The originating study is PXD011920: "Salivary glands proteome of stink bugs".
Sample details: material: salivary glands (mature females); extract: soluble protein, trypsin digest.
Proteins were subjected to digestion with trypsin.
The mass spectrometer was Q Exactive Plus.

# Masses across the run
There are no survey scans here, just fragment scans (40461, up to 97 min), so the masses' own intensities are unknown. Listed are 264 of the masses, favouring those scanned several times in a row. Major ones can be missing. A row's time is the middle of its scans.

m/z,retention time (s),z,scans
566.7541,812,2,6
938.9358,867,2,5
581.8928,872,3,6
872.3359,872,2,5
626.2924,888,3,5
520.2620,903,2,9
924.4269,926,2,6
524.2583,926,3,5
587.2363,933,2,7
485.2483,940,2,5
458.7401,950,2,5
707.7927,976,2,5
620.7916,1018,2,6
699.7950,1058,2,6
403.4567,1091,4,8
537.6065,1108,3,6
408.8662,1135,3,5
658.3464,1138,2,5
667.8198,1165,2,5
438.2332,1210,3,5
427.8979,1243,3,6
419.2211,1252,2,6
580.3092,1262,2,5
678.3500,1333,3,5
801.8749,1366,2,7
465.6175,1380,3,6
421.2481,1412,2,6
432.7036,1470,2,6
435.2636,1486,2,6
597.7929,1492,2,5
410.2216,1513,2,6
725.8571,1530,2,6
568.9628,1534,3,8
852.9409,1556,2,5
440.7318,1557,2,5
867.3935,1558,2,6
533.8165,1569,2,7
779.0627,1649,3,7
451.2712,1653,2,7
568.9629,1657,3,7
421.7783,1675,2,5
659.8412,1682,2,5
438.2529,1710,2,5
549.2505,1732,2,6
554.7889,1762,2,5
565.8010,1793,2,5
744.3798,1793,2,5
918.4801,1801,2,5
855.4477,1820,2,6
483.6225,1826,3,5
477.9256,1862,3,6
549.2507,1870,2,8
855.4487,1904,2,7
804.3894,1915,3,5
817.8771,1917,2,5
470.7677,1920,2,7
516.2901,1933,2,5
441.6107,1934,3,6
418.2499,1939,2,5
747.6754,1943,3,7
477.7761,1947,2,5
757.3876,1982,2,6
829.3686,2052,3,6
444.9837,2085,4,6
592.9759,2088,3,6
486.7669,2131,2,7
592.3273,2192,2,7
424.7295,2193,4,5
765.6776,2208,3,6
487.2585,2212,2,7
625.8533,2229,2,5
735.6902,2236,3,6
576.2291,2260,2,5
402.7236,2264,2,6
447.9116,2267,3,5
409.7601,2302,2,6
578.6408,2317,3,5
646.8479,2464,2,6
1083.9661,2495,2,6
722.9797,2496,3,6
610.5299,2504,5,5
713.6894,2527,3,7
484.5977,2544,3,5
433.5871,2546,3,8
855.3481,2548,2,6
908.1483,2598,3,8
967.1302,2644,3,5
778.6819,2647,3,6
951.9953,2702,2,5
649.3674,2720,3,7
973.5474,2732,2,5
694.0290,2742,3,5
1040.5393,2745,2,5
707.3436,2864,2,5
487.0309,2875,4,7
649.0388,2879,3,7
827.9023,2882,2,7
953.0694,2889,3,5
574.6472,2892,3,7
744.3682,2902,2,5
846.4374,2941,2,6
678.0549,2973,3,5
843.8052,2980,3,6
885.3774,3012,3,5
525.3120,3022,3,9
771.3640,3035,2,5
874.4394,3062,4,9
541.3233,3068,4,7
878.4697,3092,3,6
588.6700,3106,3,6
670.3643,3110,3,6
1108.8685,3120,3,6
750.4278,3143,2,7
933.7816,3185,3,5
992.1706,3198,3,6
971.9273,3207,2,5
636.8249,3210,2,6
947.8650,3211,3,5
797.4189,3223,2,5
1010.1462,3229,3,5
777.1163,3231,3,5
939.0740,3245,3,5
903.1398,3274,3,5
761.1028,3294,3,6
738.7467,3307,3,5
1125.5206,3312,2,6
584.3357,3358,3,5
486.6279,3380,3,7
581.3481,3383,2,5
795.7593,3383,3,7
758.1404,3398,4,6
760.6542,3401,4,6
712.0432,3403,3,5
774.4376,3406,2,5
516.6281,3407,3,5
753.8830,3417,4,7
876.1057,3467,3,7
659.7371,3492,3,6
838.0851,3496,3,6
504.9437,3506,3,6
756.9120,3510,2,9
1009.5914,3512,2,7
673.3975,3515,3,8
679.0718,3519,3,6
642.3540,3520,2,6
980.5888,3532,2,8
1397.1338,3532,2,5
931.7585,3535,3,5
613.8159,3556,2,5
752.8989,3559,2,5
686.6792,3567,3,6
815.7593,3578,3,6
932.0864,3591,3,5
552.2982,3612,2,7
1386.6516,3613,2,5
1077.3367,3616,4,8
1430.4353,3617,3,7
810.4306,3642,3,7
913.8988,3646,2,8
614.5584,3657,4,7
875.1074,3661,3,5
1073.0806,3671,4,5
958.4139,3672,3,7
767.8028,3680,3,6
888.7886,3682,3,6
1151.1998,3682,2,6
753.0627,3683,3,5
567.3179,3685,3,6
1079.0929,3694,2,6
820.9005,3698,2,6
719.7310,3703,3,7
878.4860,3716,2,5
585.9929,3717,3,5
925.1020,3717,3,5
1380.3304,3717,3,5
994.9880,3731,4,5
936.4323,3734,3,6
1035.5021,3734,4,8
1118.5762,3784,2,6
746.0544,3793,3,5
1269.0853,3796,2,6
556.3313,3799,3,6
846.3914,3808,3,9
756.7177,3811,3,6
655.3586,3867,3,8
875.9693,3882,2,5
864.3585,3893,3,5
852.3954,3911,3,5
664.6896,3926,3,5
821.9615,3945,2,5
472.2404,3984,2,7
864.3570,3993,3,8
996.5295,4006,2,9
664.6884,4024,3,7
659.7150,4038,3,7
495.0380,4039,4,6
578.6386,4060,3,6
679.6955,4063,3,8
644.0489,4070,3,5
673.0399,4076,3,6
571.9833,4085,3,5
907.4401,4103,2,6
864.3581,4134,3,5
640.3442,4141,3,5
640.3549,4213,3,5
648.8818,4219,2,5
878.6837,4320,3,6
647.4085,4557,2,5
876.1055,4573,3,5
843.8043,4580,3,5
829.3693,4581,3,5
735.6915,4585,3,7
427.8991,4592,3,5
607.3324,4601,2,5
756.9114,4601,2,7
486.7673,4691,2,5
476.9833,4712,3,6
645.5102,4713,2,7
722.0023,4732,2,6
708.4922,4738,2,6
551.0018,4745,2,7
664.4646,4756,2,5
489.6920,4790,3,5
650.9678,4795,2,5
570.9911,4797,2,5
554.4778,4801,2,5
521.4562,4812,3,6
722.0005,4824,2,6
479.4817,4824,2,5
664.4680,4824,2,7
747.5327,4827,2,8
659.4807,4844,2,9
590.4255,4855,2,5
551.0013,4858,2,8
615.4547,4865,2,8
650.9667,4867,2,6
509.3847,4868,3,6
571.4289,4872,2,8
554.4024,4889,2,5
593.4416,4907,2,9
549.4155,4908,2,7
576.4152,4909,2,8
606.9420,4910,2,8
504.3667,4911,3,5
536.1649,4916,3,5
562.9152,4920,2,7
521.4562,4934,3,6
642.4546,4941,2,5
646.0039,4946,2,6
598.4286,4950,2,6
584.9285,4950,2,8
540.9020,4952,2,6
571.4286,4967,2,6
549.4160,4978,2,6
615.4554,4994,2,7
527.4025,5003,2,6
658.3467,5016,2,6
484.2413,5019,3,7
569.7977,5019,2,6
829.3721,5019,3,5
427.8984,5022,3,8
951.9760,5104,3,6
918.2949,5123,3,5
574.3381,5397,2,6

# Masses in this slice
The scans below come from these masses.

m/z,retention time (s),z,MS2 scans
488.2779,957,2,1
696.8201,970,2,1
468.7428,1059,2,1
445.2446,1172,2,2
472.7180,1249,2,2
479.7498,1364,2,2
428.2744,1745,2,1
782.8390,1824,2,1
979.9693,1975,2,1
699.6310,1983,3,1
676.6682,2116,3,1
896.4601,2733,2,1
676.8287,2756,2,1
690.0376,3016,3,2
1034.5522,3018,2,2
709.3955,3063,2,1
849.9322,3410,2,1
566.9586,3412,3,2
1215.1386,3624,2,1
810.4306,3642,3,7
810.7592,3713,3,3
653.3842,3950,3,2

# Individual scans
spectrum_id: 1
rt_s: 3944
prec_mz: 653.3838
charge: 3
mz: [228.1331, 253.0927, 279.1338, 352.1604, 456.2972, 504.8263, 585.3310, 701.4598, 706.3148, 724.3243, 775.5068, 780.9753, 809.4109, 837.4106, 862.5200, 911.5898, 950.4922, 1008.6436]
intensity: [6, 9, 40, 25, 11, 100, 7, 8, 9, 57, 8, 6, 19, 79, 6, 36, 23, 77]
Peptide matches: {"DHVLDSGILPPLLQLLSK": "strong"}
Peak labels: 253.0927 is b2; 352.1604 is b3; 456.2972 is y8(2+); 504.8263 is y9(2+); 701.4598 is y6; 706.3148 is b7-18; 724.3243 is b7; 809.4109 is a8; 837.4106 is b8; 911.5898 is y8; 950.4922 is b9; 1008.6436 is y9

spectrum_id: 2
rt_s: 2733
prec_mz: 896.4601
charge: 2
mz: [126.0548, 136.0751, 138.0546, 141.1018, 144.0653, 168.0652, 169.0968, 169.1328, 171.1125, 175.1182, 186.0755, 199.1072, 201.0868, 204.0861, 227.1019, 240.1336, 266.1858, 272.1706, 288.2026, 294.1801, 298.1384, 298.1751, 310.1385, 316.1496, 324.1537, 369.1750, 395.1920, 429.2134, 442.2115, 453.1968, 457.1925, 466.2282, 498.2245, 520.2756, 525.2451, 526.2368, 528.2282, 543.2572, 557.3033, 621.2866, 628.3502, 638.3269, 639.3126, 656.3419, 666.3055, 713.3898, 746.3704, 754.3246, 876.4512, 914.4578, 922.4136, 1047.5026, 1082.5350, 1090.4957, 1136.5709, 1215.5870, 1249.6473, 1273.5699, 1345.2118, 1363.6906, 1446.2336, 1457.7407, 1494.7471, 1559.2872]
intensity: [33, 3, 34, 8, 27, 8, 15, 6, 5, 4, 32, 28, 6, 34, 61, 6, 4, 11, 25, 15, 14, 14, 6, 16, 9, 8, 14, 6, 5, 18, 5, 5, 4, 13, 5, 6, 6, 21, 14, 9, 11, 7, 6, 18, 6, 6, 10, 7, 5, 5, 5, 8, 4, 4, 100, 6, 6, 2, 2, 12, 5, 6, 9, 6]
Peptide matches: {"TPVMNIPYYGVPGDLR": "very strong"}
Peak labels: 136.0751 is immonium Y; 171.1125 is a2; 175.1182 is y1; 199.1072 is b2; 288.2026 is y2; 298.1751 is b3; 369.1750 is internal VPGD; 429.2134 is b4; 442.2115 is internal PVMN; 525.2451 is b5-18; 526.2368 is b5-17; 543.2572 is b5; 557.3033 is y5; 628.3502 is a6; 638.3269 is b6-18; 639.3126 is b6-17; 656.3419 is b6; 713.3898 is y7; 876.4512 is y8; 1136.5709 is y10; 1249.6473 is y11; 1363.6906 is y12; 1494.7471 is y13

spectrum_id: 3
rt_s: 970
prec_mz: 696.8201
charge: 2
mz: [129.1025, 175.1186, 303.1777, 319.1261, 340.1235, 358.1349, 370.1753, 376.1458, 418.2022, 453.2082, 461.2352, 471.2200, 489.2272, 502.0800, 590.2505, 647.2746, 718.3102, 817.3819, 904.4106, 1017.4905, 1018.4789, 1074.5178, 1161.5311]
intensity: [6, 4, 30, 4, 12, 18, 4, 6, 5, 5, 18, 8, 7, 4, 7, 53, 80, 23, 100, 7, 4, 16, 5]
Peptide matches: {"SSGSGISVAGGDDGAR": "very strong"}
Peak labels: 175.1186 is y1; 303.1777 is y3; 319.1261 is b4; 358.1349 is b5-18; 376.1458 is b5; 418.2022 is y4; 461.2352 is a6; 471.2200 is b6-18; 489.2272 is b6; 590.2505 is y6; 647.2746 is y7; 718.3102 is y8; 817.3819 is y9; 904.4106 is y10; 1017.4905 is y11; 1074.5178 is y12; 1161.5311 is y13

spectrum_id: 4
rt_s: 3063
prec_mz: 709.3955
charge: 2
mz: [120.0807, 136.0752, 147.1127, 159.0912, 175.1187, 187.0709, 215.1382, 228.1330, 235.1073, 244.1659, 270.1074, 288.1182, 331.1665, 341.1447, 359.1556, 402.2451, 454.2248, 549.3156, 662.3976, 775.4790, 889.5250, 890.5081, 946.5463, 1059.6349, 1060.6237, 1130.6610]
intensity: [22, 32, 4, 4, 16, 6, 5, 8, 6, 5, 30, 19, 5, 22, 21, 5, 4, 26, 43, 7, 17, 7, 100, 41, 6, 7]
Peptide matches: {"ADTALGNIIFNIR": "very strong"}
Peak labels: 120.0807 is immonium F; 175.1187 is y1; 187.0709 is b2; 228.1330 is internal NI; 270.1074 is b3-18; 288.1182 is b3; 341.1447 is b4-18; 359.1556 is b4; 402.2451 is y3; 454.2248 is b5-18; 549.3156 is y4; 662.3976 is y5; 775.4790 is y6; 889.5250 is y7; 946.5463 is y8; 1059.6349 is y9; 1130.6610 is y10

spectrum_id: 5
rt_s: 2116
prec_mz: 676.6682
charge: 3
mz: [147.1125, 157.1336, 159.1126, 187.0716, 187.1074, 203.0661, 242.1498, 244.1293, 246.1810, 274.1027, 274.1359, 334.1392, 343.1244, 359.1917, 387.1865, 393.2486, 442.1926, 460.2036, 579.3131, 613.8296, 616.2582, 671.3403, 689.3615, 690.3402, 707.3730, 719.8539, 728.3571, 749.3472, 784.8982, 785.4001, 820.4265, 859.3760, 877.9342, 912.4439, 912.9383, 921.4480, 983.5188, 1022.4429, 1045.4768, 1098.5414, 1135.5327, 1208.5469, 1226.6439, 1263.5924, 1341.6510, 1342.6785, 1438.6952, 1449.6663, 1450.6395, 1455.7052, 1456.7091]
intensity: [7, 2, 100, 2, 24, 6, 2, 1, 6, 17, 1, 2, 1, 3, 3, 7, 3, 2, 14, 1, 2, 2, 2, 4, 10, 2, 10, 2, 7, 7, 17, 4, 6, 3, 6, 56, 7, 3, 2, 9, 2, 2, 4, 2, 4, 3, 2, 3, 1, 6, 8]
Peptide matches: no peptide assigned

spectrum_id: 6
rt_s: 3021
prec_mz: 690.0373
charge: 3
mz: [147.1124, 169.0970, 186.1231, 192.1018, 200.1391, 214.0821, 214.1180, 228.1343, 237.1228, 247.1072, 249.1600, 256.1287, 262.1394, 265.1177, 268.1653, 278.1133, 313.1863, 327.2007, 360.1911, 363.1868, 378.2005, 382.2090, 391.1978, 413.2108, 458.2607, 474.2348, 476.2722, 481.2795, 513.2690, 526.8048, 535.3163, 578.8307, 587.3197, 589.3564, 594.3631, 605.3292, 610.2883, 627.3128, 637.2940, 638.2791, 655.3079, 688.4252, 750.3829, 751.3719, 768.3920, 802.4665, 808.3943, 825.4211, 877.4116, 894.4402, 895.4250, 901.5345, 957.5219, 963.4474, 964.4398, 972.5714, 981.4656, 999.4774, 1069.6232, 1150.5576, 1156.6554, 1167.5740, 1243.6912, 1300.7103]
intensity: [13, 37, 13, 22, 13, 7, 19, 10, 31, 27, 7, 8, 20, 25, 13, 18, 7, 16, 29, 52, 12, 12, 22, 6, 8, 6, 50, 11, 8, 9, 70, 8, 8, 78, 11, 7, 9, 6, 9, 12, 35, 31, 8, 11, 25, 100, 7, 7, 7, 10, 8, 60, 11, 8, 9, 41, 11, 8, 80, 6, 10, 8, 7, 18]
Peptide matches: {"YTLYNIGSSPAVNVLLTDK": "very strong"}
Peak labels: 147.1124 is y1; 169.0970 is internal PA; 186.1231 is internal VN-28; 200.1391 is internal NI-28; 214.1180 is internal VN; 228.1343 is internal NI; 237.1228 is a2; 247.1072 is b2-18; 256.1287 is internal SPA; 262.1394 is y2; 265.1177 is b2; 268.1653 is internal PAV; 278.1133 is internal YN; 313.1863 is internal VNV; 327.2007 is internal NVL; 360.1911 is b3-18; 363.1868 is y3; 378.2005 is b3; 382.2090 is internal PAVN; 391.1978 is internal LYN; 458.2607 is y4-18; 476.2722 is y4; 481.2795 is internal PAVNV; 526.8048 is y10-17(2+); 535.3163 is y10(2+); 578.8307 is y11(2+); 589.3564 is y5; 594.3631 is internal PAVNVL; 627.3128 is a5; 637.2940 is b5-18; 638.2791 is b5-17; 655.3079 is b5; 688.4252 is y6; 750.3829 is b6-18; 751.3719 is b6-17; 768.3920 is b6; 802.4665 is y7; 808.3943 is b7-17; 825.4211 is b7; 894.4402 is b8-18; 895.4250 is b8-17; 901.5345 is y8; 972.5714 is y9; 981.4656 is b9-18; 999.4774 is b9; 1069.6232 is y10; 1156.6554 is y11; 1167.5740 is b11; 1243.6912 is y12; 1300.7103 is y13

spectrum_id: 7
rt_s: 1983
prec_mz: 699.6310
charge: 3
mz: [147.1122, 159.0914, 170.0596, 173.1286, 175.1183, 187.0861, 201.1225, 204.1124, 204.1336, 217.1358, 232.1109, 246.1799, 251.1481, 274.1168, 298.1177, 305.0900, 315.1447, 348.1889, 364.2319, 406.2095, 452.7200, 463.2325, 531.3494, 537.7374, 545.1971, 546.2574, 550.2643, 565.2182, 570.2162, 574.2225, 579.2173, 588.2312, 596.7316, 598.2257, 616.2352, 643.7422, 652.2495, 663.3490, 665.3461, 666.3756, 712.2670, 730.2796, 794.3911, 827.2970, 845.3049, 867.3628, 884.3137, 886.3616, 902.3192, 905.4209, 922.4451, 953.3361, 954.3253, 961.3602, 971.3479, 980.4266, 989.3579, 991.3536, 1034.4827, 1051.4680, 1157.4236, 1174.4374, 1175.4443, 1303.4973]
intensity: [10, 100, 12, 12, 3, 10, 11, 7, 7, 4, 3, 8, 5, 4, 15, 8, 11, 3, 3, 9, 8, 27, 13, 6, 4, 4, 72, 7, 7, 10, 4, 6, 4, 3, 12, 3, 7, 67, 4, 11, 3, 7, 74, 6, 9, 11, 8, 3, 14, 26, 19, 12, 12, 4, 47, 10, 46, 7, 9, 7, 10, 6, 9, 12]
Peptide matches: {"EYDHANDGSWQMLSGC[+57.0215]VK": "very strong"}
Peak labels: 147.1122 is y1; 159.0914 is immonium W; 173.1286 is internal LS-28; 201.1225 is internal LS; 246.1799 is y2; 274.1168 is internal SW; 305.0900 is internal SGC[+57.0215]; 315.1447 is internal WQ; 406.2095 is y3; 452.7200 is y8-18(2+); 463.2325 is y4; 545.1971 is b4; 546.2574 is y9-17(2+); 550.2643 is y5; 579.2173 is b10-18(2+); 598.2257 is b5-18; 616.2352 is b5; 643.7422 is b11-17(2+); 652.2495 is b11(2+); 663.3490 is y6; 712.2670 is b6-18; 730.2796 is b6; 794.3911 is y7; 827.2970 is b7-18; 845.3049 is b7; 884.3137 is b8-18; 902.3192 is b8; 905.4209 is y8-17; 922.4451 is y8; 961.3602 is a9; 971.3479 is b9-18; 989.3579 is b9; 1157.4236 is b10-18; 1175.4443 is b10; 1303.4973 is b11

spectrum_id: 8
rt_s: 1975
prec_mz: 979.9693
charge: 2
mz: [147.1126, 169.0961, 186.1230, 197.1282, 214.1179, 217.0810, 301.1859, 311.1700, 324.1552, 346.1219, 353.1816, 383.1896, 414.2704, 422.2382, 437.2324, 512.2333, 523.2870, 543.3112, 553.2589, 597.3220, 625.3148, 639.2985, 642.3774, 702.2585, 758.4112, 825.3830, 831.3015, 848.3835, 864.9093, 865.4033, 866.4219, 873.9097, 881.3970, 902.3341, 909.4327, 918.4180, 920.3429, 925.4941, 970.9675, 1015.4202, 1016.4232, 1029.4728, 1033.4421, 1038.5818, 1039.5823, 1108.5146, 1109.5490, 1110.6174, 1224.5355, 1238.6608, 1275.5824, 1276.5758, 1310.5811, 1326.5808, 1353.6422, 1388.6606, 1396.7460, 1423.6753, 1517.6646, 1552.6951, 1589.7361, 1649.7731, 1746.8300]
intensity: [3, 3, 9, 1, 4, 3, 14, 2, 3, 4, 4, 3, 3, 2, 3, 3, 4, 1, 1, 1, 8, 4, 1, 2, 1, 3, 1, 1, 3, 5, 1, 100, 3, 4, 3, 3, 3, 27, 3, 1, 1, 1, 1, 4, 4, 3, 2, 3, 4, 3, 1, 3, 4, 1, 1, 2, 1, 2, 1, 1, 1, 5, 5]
Peptide matches: no peptide assigned

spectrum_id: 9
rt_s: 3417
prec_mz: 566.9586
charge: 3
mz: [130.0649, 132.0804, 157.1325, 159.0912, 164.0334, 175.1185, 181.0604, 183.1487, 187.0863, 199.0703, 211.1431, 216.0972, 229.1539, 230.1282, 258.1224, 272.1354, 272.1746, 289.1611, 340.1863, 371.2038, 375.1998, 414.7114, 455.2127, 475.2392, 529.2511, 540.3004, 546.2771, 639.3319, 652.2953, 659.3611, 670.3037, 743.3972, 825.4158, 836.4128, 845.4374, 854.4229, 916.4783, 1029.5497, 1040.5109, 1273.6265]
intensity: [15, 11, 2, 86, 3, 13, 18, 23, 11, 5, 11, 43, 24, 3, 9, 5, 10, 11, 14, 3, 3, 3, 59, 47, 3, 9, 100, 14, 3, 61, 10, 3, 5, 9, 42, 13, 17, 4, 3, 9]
Peptide matches: {"SQPLEDIAWLAWNR": "very strong"}
Peak labels: 159.0912 is immonium W; 175.1185 is y1; 183.1487 is internal PL-28; 199.0703 is b2-17; 211.1431 is internal PL; 216.0972 is b2; 230.1282 is internal AW-28; 258.1224 is internal AW; 272.1354 is y2-17; 289.1611 is y2; 340.1863 is internal PLE; 371.2038 is internal IAW; 414.7114 is y6-17(2+); 455.2127 is internal PLED; 475.2392 is y3; 529.2511 is y4-17; 546.2771 is y4; 639.3319 is internal PLEDIA; 652.2953 is b6-18; 659.3611 is y5; 670.3037 is b6; 836.4128 is b8-18; 845.4374 is y6; 854.4229 is b8; 916.4783 is y7; 1040.5109 is b9; 1273.6265 is y10

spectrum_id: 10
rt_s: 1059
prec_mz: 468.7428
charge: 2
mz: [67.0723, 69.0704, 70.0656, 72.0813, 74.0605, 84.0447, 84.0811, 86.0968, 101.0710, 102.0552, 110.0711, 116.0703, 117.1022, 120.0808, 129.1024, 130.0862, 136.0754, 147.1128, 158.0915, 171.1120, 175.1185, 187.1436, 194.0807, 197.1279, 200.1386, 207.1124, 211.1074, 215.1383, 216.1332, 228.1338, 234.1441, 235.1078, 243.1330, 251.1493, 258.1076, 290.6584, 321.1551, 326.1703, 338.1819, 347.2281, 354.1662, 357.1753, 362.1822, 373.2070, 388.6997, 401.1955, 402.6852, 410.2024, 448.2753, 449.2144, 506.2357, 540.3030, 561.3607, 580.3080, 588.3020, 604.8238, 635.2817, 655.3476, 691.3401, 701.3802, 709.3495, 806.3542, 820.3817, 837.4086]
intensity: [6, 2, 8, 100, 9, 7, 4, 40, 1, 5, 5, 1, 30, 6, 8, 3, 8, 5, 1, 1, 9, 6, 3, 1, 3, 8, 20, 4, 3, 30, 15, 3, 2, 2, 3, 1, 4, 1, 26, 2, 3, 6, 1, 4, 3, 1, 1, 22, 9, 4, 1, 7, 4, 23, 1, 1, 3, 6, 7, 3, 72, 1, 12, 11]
Peptide matches: {"VQEIEYR": "strong"}
Peak labels: 72.0813 is immonium V; 84.0447 is immonium E-18; 86.0968 is immonium L/I; 101.0710 is immonium Q; 102.0552 is immonium E; 136.0754 is immonium Y; 158.0915 is y1-17; 175.1185 is y1; 200.1386 is a2; 211.1074 is b2-17; 215.1383 is internal EI-28; 228.1338 is b2; 243.1330 is internal EI; 258.1076 is internal QE; 290.6584 is y4(2+); 321.1551 is y2-17; 338.1819 is y2; 357.1753 is b3; 410.2024 is y6-18(2+); 449.2144 is y3-18; 580.3080 is y4; 691.3401 is y5-18; 709.3495 is y5; 820.3817 is y6-17; 837.4086 is y6

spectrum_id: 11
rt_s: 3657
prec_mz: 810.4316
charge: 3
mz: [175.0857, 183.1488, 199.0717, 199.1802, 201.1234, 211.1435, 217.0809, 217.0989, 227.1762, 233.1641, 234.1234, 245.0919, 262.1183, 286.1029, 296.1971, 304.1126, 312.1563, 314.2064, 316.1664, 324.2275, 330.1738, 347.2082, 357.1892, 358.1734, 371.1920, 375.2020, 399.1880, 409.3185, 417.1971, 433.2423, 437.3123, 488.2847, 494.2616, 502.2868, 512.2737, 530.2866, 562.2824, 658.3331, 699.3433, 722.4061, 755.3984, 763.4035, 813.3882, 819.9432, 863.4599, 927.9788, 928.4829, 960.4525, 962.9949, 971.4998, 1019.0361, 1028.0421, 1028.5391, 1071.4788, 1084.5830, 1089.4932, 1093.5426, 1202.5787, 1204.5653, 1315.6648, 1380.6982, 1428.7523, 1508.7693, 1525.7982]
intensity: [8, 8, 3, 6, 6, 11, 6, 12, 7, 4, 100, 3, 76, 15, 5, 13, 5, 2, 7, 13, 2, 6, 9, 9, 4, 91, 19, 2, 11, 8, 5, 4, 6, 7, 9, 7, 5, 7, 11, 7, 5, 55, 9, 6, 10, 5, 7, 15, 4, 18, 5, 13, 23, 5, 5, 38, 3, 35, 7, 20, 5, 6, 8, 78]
Peptide matches: {"NFILSESLPLLIEFNHESAQK": "very strong"}
Peak labels: 183.1488 is internal LP-28; 199.0717 is internal SE-18; 199.1802 is internal IL-28; 201.1234 is internal LS; 211.1435 is internal LP; 217.0809 is internal SE; 227.1762 is internal IL; 234.1234 is a2; 245.0919 is b2-17; 262.1183 is b2; 286.1029 is internal SES-18; 296.1971 is internal ILS-18; 304.1126 is internal SES; 314.2064 is internal ILS; 324.2275 is internal LPL; 347.2082 is a3; 357.1892 is b3-18; 358.1734 is b3-17; 375.2020 is b3; 417.1971 is internal LSES; 433.2423 is y4; 437.3123 is internal LPLL; 488.2847 is b4; 562.2824 is y5; 658.3331 is y11(2+); 699.3433 is y6; 763.4035 is y13(2+); 813.3882 is y7; 819.9432 is y14(2+); 863.4599 is y15(2+); 927.9788 is y16(2+); 928.4829 is y16(2+) M+1; 960.4525 is y8; 962.9949 is y17-17(2+); 971.4998 is y17(2+); 1019.0361 is y18-18(2+); 1028.0421 is y18(2+); 1028.5391 is y18(2+) M+1; 1071.4788 is y9-18; 1084.5830 is y19(2+); 1089.4932 is y9; 1202.5787 is y10; 1315.6648 is y11; 1428.7523 is y12; 1508.7693 is y13-17; 1525.7982 is y13

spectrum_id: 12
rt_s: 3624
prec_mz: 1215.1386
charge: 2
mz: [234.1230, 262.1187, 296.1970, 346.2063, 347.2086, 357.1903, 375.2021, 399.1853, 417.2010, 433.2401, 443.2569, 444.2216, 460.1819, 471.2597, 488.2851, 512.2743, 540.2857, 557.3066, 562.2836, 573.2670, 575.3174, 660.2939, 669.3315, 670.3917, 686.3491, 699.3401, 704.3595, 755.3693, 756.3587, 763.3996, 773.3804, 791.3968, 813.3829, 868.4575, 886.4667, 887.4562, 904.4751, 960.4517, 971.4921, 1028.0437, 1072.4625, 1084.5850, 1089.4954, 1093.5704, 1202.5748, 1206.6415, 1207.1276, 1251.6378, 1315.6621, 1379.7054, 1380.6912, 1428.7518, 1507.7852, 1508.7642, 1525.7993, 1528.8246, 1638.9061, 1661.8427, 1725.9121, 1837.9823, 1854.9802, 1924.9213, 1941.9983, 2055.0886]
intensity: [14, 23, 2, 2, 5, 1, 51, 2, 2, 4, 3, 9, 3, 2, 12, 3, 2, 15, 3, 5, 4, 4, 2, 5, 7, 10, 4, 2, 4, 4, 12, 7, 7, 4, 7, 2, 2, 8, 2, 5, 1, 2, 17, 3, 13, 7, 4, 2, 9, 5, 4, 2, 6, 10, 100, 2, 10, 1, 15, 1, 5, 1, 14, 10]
The same neutral mass as scan 11, in a different charge state. Recurring here: scan 11's y10, y11, y12, y13, y13(2+), y17(2+), y18(2+) and y19(2+).
Peptide matches: {"NFILSESLPLLIEFNHESAQK": "very strong"}
Peak labels: 234.1230 is a2; 262.1187 is b2; 346.2063 is y3; 347.2086 is a3; 357.1903 is b3-18; 375.2021 is b3; 433.2401 is y4; 471.2597 is b4-17; 488.2851 is b4; 557.3066 is b5-18; 562.2836 is y5; 575.3174 is b5; 686.3491 is b6-18; 699.3401 is y6; 704.3595 is b6; 763.3996 is y13(2+); 773.3804 is b7-18; 791.3968 is b7; 813.3829 is y7; 886.4667 is b8-18; 887.4562 is b8-17; 904.4751 is b8; 960.4517 is y8; 971.4921 is y17(2+); 1028.0437 is y18(2+); 1072.4625 is y9-17; 1084.5850 is y19(2+); 1089.4954 is y9; 1202.5748 is y10; 1315.6621 is y11; 1428.7518 is y12; 1507.7852 is y13-18; 1508.7642 is y13-17; 1525.7993 is y13; 1725.9121 is y15; 1854.9802 is y16; 1941.9983 is y17; 2055.0886 is y18

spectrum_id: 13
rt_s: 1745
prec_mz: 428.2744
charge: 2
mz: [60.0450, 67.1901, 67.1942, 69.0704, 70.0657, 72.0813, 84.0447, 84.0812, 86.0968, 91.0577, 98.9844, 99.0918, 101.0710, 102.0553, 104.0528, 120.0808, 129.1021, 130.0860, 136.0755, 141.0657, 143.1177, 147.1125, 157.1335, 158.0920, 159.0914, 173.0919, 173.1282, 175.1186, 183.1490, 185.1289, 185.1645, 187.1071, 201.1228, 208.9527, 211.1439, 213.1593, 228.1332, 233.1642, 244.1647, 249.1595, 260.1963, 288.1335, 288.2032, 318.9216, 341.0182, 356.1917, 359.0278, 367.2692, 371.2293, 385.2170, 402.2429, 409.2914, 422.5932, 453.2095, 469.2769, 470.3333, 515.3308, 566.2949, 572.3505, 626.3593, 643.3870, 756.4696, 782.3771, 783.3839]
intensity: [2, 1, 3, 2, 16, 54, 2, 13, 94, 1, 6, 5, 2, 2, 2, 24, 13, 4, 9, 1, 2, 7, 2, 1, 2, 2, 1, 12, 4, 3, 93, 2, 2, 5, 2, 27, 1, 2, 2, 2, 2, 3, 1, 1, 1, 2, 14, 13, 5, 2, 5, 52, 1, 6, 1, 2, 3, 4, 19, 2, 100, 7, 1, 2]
Peptide matches: {"VIAGLNLR": "very strong"}
Peak labels: 72.0813 is immonium V; 86.0968 is immonium L/I; 157.1335 is internal IA-28; 158.0920 is y1-17; 175.1186 is y1; 185.1289 is internal IA; 185.1645 is a2; 213.1593 is b2; 228.1332 is internal LN; 288.2032 is y2; 356.1917 is internal AGLN; 385.2170 is y3-17; 402.2429 is y3; 515.3308 is y4; 572.3505 is y5; 626.3593 is y6-17; 643.3870 is y6; 756.4696 is y7

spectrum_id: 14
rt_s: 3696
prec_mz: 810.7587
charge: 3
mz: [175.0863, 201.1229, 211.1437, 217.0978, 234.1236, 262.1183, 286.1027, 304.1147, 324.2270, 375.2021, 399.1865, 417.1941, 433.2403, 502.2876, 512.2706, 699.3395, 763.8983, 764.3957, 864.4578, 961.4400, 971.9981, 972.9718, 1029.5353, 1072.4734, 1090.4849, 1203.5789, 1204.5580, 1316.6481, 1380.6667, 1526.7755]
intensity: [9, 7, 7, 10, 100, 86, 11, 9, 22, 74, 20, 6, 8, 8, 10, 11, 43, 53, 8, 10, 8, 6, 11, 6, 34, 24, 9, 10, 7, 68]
Against scan 11, this peptide measures about 0.98 Da heavier. The peaks in common include that scan's b2, b3, y4 and y6. Shifted by that mass: scan 11's y8 to 961.4400, y9 to 1090.4849, y10 to 1203.5789, y11 to 1316.6481, y13 to 1526.7755.
Peptide matches: {"NFILSESLPLLIEFN[+0.9840]HESAQK": "strong"}
Peak labels: 201.1229 is internal LS; 211.1437 is internal LP; 234.1236 is a2; 262.1183 is b2; 286.1027 is internal SES-18; 304.1147 is internal SES; 324.2270 is internal LPL; 375.2021 is b3; 433.2403 is y4; 699.3395 is y6; 763.8983 is y13(2+); 764.3957 is y13(2+) M+1; 961.4400 is y8; 971.9981 is y17(2+); 1072.4734 is y9-18; 1090.4849 is y9; 1203.5789 is y10; 1316.6481 is y11; 1526.7755 is y13

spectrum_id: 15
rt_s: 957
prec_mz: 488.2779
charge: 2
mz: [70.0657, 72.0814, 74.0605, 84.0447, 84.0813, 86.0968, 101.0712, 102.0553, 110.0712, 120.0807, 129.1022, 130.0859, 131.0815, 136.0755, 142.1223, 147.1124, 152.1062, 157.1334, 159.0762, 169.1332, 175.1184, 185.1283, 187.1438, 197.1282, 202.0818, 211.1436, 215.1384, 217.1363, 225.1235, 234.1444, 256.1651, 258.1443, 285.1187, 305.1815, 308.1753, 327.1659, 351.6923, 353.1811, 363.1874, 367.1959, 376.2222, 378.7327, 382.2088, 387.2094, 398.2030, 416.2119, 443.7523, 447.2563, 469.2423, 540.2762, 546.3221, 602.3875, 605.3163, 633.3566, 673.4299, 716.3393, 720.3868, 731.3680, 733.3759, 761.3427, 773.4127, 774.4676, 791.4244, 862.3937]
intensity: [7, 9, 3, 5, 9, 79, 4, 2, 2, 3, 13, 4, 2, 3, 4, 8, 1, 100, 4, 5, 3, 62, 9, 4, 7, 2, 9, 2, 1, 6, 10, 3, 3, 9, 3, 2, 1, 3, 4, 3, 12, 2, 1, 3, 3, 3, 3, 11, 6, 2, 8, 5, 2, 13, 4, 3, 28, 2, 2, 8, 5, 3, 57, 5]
Peptide matches: {"ALASSVAAASK": "very strong"}
Peak labels: 72.0814 is immonium V; 84.0813 is immonium K-17; 86.0968 is immonium L/I; 129.1022 is y1-18; 130.0859 is y1-17; 131.0815 is internal AS-28; 147.1124 is y1; 157.1334 is a2; 159.0762 is internal AS; 185.1283 is b2; 234.1444 is y2; 256.1651 is b3; 258.1443 is internal SVA; 305.1815 is y3; 308.1753 is y7-18(2+); 351.6923 is y8-18(2+); 376.2222 is y4; 387.2094 is y9-18(2+); 443.7523 is y10-18(2+); 447.2563 is y5; 546.3221 is y6; 633.3566 is y7; 720.3868 is y8; 773.4127 is y9-18; 791.4244 is y9

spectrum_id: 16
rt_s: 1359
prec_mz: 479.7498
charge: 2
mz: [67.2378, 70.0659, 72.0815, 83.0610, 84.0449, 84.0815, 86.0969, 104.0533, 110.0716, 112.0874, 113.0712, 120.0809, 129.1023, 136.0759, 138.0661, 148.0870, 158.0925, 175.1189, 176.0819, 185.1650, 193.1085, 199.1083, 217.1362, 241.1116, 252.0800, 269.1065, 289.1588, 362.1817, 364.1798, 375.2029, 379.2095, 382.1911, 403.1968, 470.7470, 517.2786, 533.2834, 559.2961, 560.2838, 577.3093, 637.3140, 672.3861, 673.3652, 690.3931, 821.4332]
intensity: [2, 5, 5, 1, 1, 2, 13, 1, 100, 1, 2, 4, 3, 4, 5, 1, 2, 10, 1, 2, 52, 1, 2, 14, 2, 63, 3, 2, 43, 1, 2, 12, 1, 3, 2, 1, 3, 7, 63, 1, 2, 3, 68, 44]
Peptide matches: {"HMLPTGFR": "very strong"}
Peak labels: 70.0659 is immonium P; 86.0969 is immonium L/I; 104.0533 is immonium M; 110.0716 is immonium H; 112.0874 is immonium R-17; 120.0809 is immonium F; 158.0925 is y1-17; 175.1189 is y1; 199.1083 is internal PT; 241.1116 is a2; 269.1065 is b2; 289.1588 is y5(2+); 362.1817 is y3-17; 364.1798 is b3-18; 379.2095 is y3; 382.1911 is b3; 403.1968 is internal PTGF; 470.7470 is precursor-18(2+); 559.2961 is y5-18; 560.2838 is y5-17; 577.3093 is y5; 637.3140 is b6; 672.3861 is y6-18; 673.3652 is y6-17; 690.3931 is y6; 821.4332 is y7

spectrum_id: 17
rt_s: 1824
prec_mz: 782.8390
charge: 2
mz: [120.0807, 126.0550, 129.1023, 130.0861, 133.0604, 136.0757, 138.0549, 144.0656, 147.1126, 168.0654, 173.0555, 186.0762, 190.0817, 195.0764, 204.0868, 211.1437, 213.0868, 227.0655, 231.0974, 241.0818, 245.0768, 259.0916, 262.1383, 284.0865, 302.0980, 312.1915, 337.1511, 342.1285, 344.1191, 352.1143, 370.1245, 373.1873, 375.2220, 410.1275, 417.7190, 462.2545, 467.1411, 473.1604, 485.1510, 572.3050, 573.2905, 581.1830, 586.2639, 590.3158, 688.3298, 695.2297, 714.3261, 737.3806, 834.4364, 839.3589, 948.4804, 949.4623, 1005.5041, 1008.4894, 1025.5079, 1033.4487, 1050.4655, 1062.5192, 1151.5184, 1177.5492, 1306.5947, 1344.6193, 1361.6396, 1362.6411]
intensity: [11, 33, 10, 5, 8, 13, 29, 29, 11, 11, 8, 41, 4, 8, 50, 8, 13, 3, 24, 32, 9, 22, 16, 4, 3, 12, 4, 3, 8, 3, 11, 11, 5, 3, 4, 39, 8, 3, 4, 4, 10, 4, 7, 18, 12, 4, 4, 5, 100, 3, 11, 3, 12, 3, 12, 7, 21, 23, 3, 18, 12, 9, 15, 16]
Peptide matches: {"EEEDGGNPFQSLDK": "very strong"}
Peak labels: 120.0807 is immonium F; 129.1023 is y1-18; 130.0861 is y1-17; 147.1126 is y1; 173.0555 is internal DG; 227.0655 is internal ED-18; 231.0974 is a2; 241.0818 is b2-18; 245.0768 is internal ED; 259.0916 is b2; 262.1383 is y2; 284.0865 is internal EDG-18; 302.0980 is internal EDG; 344.1191 is internal DGGN; 370.1245 is b3-18; 373.1873 is internal PFQ; 375.2220 is y3; 417.7190 is y7(2+); 462.2545 is y4; 485.1510 is b4-18; 572.3050 is y5-18; 573.2905 is y5-17; 590.3158 is y5; 688.3298 is internal PFQSLD; 737.3806 is y6; 834.4364 is y7; 948.4804 is y8; 1005.5041 is y9; 1062.5192 is y10; 1177.5492 is y11; 1306.5947 is y12

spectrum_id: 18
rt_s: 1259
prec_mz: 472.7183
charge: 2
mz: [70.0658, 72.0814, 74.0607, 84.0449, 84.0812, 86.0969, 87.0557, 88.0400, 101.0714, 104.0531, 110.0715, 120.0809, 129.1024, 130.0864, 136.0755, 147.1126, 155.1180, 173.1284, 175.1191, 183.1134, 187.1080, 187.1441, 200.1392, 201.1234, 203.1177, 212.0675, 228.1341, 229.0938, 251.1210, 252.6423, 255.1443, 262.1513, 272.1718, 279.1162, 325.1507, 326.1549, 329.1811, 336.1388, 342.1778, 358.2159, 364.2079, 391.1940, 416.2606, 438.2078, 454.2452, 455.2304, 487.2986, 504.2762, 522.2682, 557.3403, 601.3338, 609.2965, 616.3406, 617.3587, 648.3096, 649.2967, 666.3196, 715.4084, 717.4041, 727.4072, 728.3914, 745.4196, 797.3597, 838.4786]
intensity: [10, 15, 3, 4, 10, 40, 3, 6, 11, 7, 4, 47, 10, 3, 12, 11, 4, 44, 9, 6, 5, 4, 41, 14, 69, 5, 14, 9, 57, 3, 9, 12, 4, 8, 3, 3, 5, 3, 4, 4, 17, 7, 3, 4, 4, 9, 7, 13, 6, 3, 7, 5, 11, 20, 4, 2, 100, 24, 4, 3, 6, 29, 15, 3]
Peptide matches: {"FMGSSYPR": "very strong"}
Peak labels: 70.0658 is immonium P; 104.0531 is immonium M; 120.0809 is immonium F; 136.0755 is immonium Y; 175.1191 is y1; 251.1210 is a2; 255.1443 is y2-17; 272.1718 is y2; 279.1162 is b2; 325.1507 is y6-17(2+); 336.1388 is b3; 522.2682 is y4; 609.2965 is y5; 648.3096 is y6-18; 649.2967 is y6-17; 666.3196 is y6; 797.3597 is y7

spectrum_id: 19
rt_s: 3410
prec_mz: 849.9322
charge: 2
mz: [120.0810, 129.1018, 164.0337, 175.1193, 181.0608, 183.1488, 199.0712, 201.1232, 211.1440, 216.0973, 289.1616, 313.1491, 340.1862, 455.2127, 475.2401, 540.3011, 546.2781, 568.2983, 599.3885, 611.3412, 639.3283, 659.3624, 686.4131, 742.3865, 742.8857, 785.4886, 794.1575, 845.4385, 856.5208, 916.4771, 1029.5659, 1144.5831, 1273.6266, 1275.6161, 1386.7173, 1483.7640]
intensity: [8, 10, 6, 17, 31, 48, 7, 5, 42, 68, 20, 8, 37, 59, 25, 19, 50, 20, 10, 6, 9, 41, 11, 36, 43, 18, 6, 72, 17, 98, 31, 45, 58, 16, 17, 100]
Same neutral mass as scan 9, in a different charge state and at about the same time. Recurring here: that scan's y1, y2, y3, y4, y5, y6, y7 and y10.
Peptide matches: {"SQPLEDIAWLAWNR": "very strong"}
Peak labels: 175.1193 is y1; 183.1488 is internal PL-28; 199.0712 is b2-17; 211.1440 is internal PL; 216.0973 is b2; 289.1616 is y2; 313.1491 is b3; 340.1862 is internal PLE; 455.2127 is internal PLED; 475.2401 is y3; 546.2781 is y4; 568.2983 is internal PLEDI; 659.3624 is y5; 742.3865 is y12(2+); 742.8857 is y12(2+) M+1; 845.4385 is y6; 916.4771 is y7; 1029.5659 is y8; 1144.5831 is y9; 1273.6266 is y10; 1386.7173 is y11; 1483.7640 is y12

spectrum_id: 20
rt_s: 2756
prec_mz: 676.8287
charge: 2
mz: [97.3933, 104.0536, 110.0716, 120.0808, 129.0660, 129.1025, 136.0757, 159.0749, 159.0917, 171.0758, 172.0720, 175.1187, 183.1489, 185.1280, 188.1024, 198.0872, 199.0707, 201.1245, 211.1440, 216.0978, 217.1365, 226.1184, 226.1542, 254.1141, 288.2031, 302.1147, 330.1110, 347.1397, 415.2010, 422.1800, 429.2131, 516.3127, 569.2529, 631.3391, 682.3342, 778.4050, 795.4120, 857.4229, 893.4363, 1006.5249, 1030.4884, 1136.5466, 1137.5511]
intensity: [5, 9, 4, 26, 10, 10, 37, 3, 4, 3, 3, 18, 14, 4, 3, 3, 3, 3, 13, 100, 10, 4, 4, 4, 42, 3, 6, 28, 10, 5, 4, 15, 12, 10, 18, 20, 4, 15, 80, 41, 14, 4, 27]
Peptide matches: {"TNMIDFDIDIR": "very strong"}
Peak labels: 104.0536 is immonium M; 120.0808 is immonium F; 175.1187 is y1; 188.1024 is a2; 198.0872 is b2-18; 199.0707 is b2-17; 216.0978 is b2; 288.2031 is y2; 330.1110 is b3-17; 347.1397 is b3; 516.3127 is y4; 631.3391 is y5; 778.4050 is y6; 893.4363 is y7; 1006.5249 is y8; 1137.5511 is y9

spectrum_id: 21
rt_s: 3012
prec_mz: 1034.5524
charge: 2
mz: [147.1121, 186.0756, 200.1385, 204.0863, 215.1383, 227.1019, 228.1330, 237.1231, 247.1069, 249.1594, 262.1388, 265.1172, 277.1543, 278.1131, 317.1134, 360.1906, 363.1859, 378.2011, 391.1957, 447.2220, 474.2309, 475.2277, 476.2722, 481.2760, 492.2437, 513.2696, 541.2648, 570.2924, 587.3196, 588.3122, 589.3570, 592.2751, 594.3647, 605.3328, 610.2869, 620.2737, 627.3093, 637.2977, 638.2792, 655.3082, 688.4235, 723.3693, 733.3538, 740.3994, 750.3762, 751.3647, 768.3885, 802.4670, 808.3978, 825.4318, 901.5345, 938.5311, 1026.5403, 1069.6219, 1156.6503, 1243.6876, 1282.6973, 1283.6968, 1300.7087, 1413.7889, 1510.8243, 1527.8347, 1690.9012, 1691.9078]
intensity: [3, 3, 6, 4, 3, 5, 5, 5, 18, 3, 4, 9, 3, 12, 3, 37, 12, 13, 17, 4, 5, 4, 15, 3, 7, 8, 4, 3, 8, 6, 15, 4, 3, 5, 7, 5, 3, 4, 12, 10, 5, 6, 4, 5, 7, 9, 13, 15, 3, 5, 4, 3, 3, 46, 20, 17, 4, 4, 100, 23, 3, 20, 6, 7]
Same neutral mass as scan 6, at another charge and at about the same time. Recurring here: scan 6's y5, y6, y7, y8, y10, y11, y12 and y13.
Peptide matches: {"YTLYNIGSSPAVNVLLTDK": "very strong"}
Peak labels: 147.1121 is y1; 200.1385 is internal NI-28; 215.1383 is internal TL; 228.1330 is internal NI; 237.1231 is a2; 247.1069 is b2-18; 249.1594 is internal LY-28; 262.1388 is y2; 265.1172 is b2; 277.1543 is internal LY; 278.1131 is internal YN; 360.1906 is b3-18; 363.1859 is y3; 378.2011 is b3; 391.1957 is internal LYN; 476.2722 is y4; 481.2760 is internal PAVNV; 492.2437 is internal TLYN; 513.2696 is a4; 541.2648 is b4; 589.3570 is y5; 627.3093 is a5; 637.2977 is b5-18; 638.2792 is b5-17; 655.3082 is b5; 688.4235 is y6; 740.3994 is a6; 750.3762 is b6-18; 751.3647 is b6-17; 768.3885 is b6; 802.4670 is y7; 901.5345 is y8; 1069.6219 is y10; 1156.6503 is y11; 1243.6876 is y12; 1282.6973 is y13-18; 1283.6968 is y13-17; 1300.7087 is y13; 1413.7889 is y14; 1510.8243 is y15-17; 1527.8347 is y15; 1690.9012 is y16; 1691.9078 is y16 M+1

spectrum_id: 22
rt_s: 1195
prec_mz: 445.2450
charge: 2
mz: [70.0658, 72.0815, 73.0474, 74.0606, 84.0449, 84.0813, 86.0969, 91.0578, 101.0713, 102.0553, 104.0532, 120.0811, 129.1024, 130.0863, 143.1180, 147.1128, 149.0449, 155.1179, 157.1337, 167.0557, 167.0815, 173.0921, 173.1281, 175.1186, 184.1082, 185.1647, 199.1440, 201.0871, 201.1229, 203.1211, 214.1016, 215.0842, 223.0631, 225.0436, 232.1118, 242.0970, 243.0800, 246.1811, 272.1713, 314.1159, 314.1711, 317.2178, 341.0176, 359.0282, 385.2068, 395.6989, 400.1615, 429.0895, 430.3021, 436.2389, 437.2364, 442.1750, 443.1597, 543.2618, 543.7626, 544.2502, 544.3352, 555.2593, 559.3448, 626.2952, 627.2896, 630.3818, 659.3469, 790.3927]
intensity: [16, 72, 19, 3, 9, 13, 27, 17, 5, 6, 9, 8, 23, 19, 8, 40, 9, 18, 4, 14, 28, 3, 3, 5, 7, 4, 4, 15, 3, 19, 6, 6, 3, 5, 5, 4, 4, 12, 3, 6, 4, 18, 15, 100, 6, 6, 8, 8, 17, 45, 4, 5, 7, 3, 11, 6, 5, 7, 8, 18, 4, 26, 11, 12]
Peptide matches: {"QMAEIAVK": "very strong"}
Peak labels: 72.0815 is immonium V; 84.0449 is immonium E-18; 84.0813 is immonium K-17; 86.0969 is immonium L/I; 101.0713 is a1; 102.0553 is immonium E; 104.0532 is immonium M; 129.1024 is y1-18; 130.0863 is y1-17; 147.1128 is y1; 173.0921 is internal AE-28; 201.0871 is internal AE; 232.1118 is a2; 242.0970 is b2-18; 243.0800 is b2-17; 246.1811 is y2; 314.1159 is b3-17; 314.1711 is internal AEI; 317.2178 is y3; 385.2068 is internal AEIA; 430.3021 is y4; 436.2389 is precursor-18(2+); 442.1750 is b4-18; 443.1597 is b4-17; 555.2593 is b5-18; 559.3448 is y5; 626.2952 is b6-18; 630.3818 is y6

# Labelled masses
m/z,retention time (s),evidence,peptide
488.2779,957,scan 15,ALASSVAAASK
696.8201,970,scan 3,SSGSGISVAGGDDGAR
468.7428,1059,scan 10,VQEIEYR
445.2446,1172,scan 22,QMAEIAVK
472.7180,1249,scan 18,FMGSSYPR
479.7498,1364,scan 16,HMLPTGFR
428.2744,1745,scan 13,VIAGLNLR
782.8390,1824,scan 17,EEEDGGNPFQSLDK
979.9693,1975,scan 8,unassigned
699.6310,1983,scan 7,EYDHANDGSWQMLSGC[+57.0215]VK
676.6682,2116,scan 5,unassigned
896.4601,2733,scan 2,TPVMNIPYYGVPGDLR
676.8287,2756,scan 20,TNMIDFDIDIR
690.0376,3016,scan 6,YTLYNIGSSPAVNVLLTDK
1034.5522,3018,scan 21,YTLYNIGSSPAVNVLLTDK
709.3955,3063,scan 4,ADTALGNIIFNIR
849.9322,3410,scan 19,SQPLEDIAWLAWNR
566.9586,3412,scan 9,SQPLEDIAWLAWNR
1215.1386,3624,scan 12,NFILSESLPLLIEFNHESAQK
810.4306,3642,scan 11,NFILSESLPLLIEFNHESAQK
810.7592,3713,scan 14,NFILSESLPLLIEFN[+0.9840]HESAQK
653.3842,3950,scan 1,DHVLDSGILPPLLQLLSK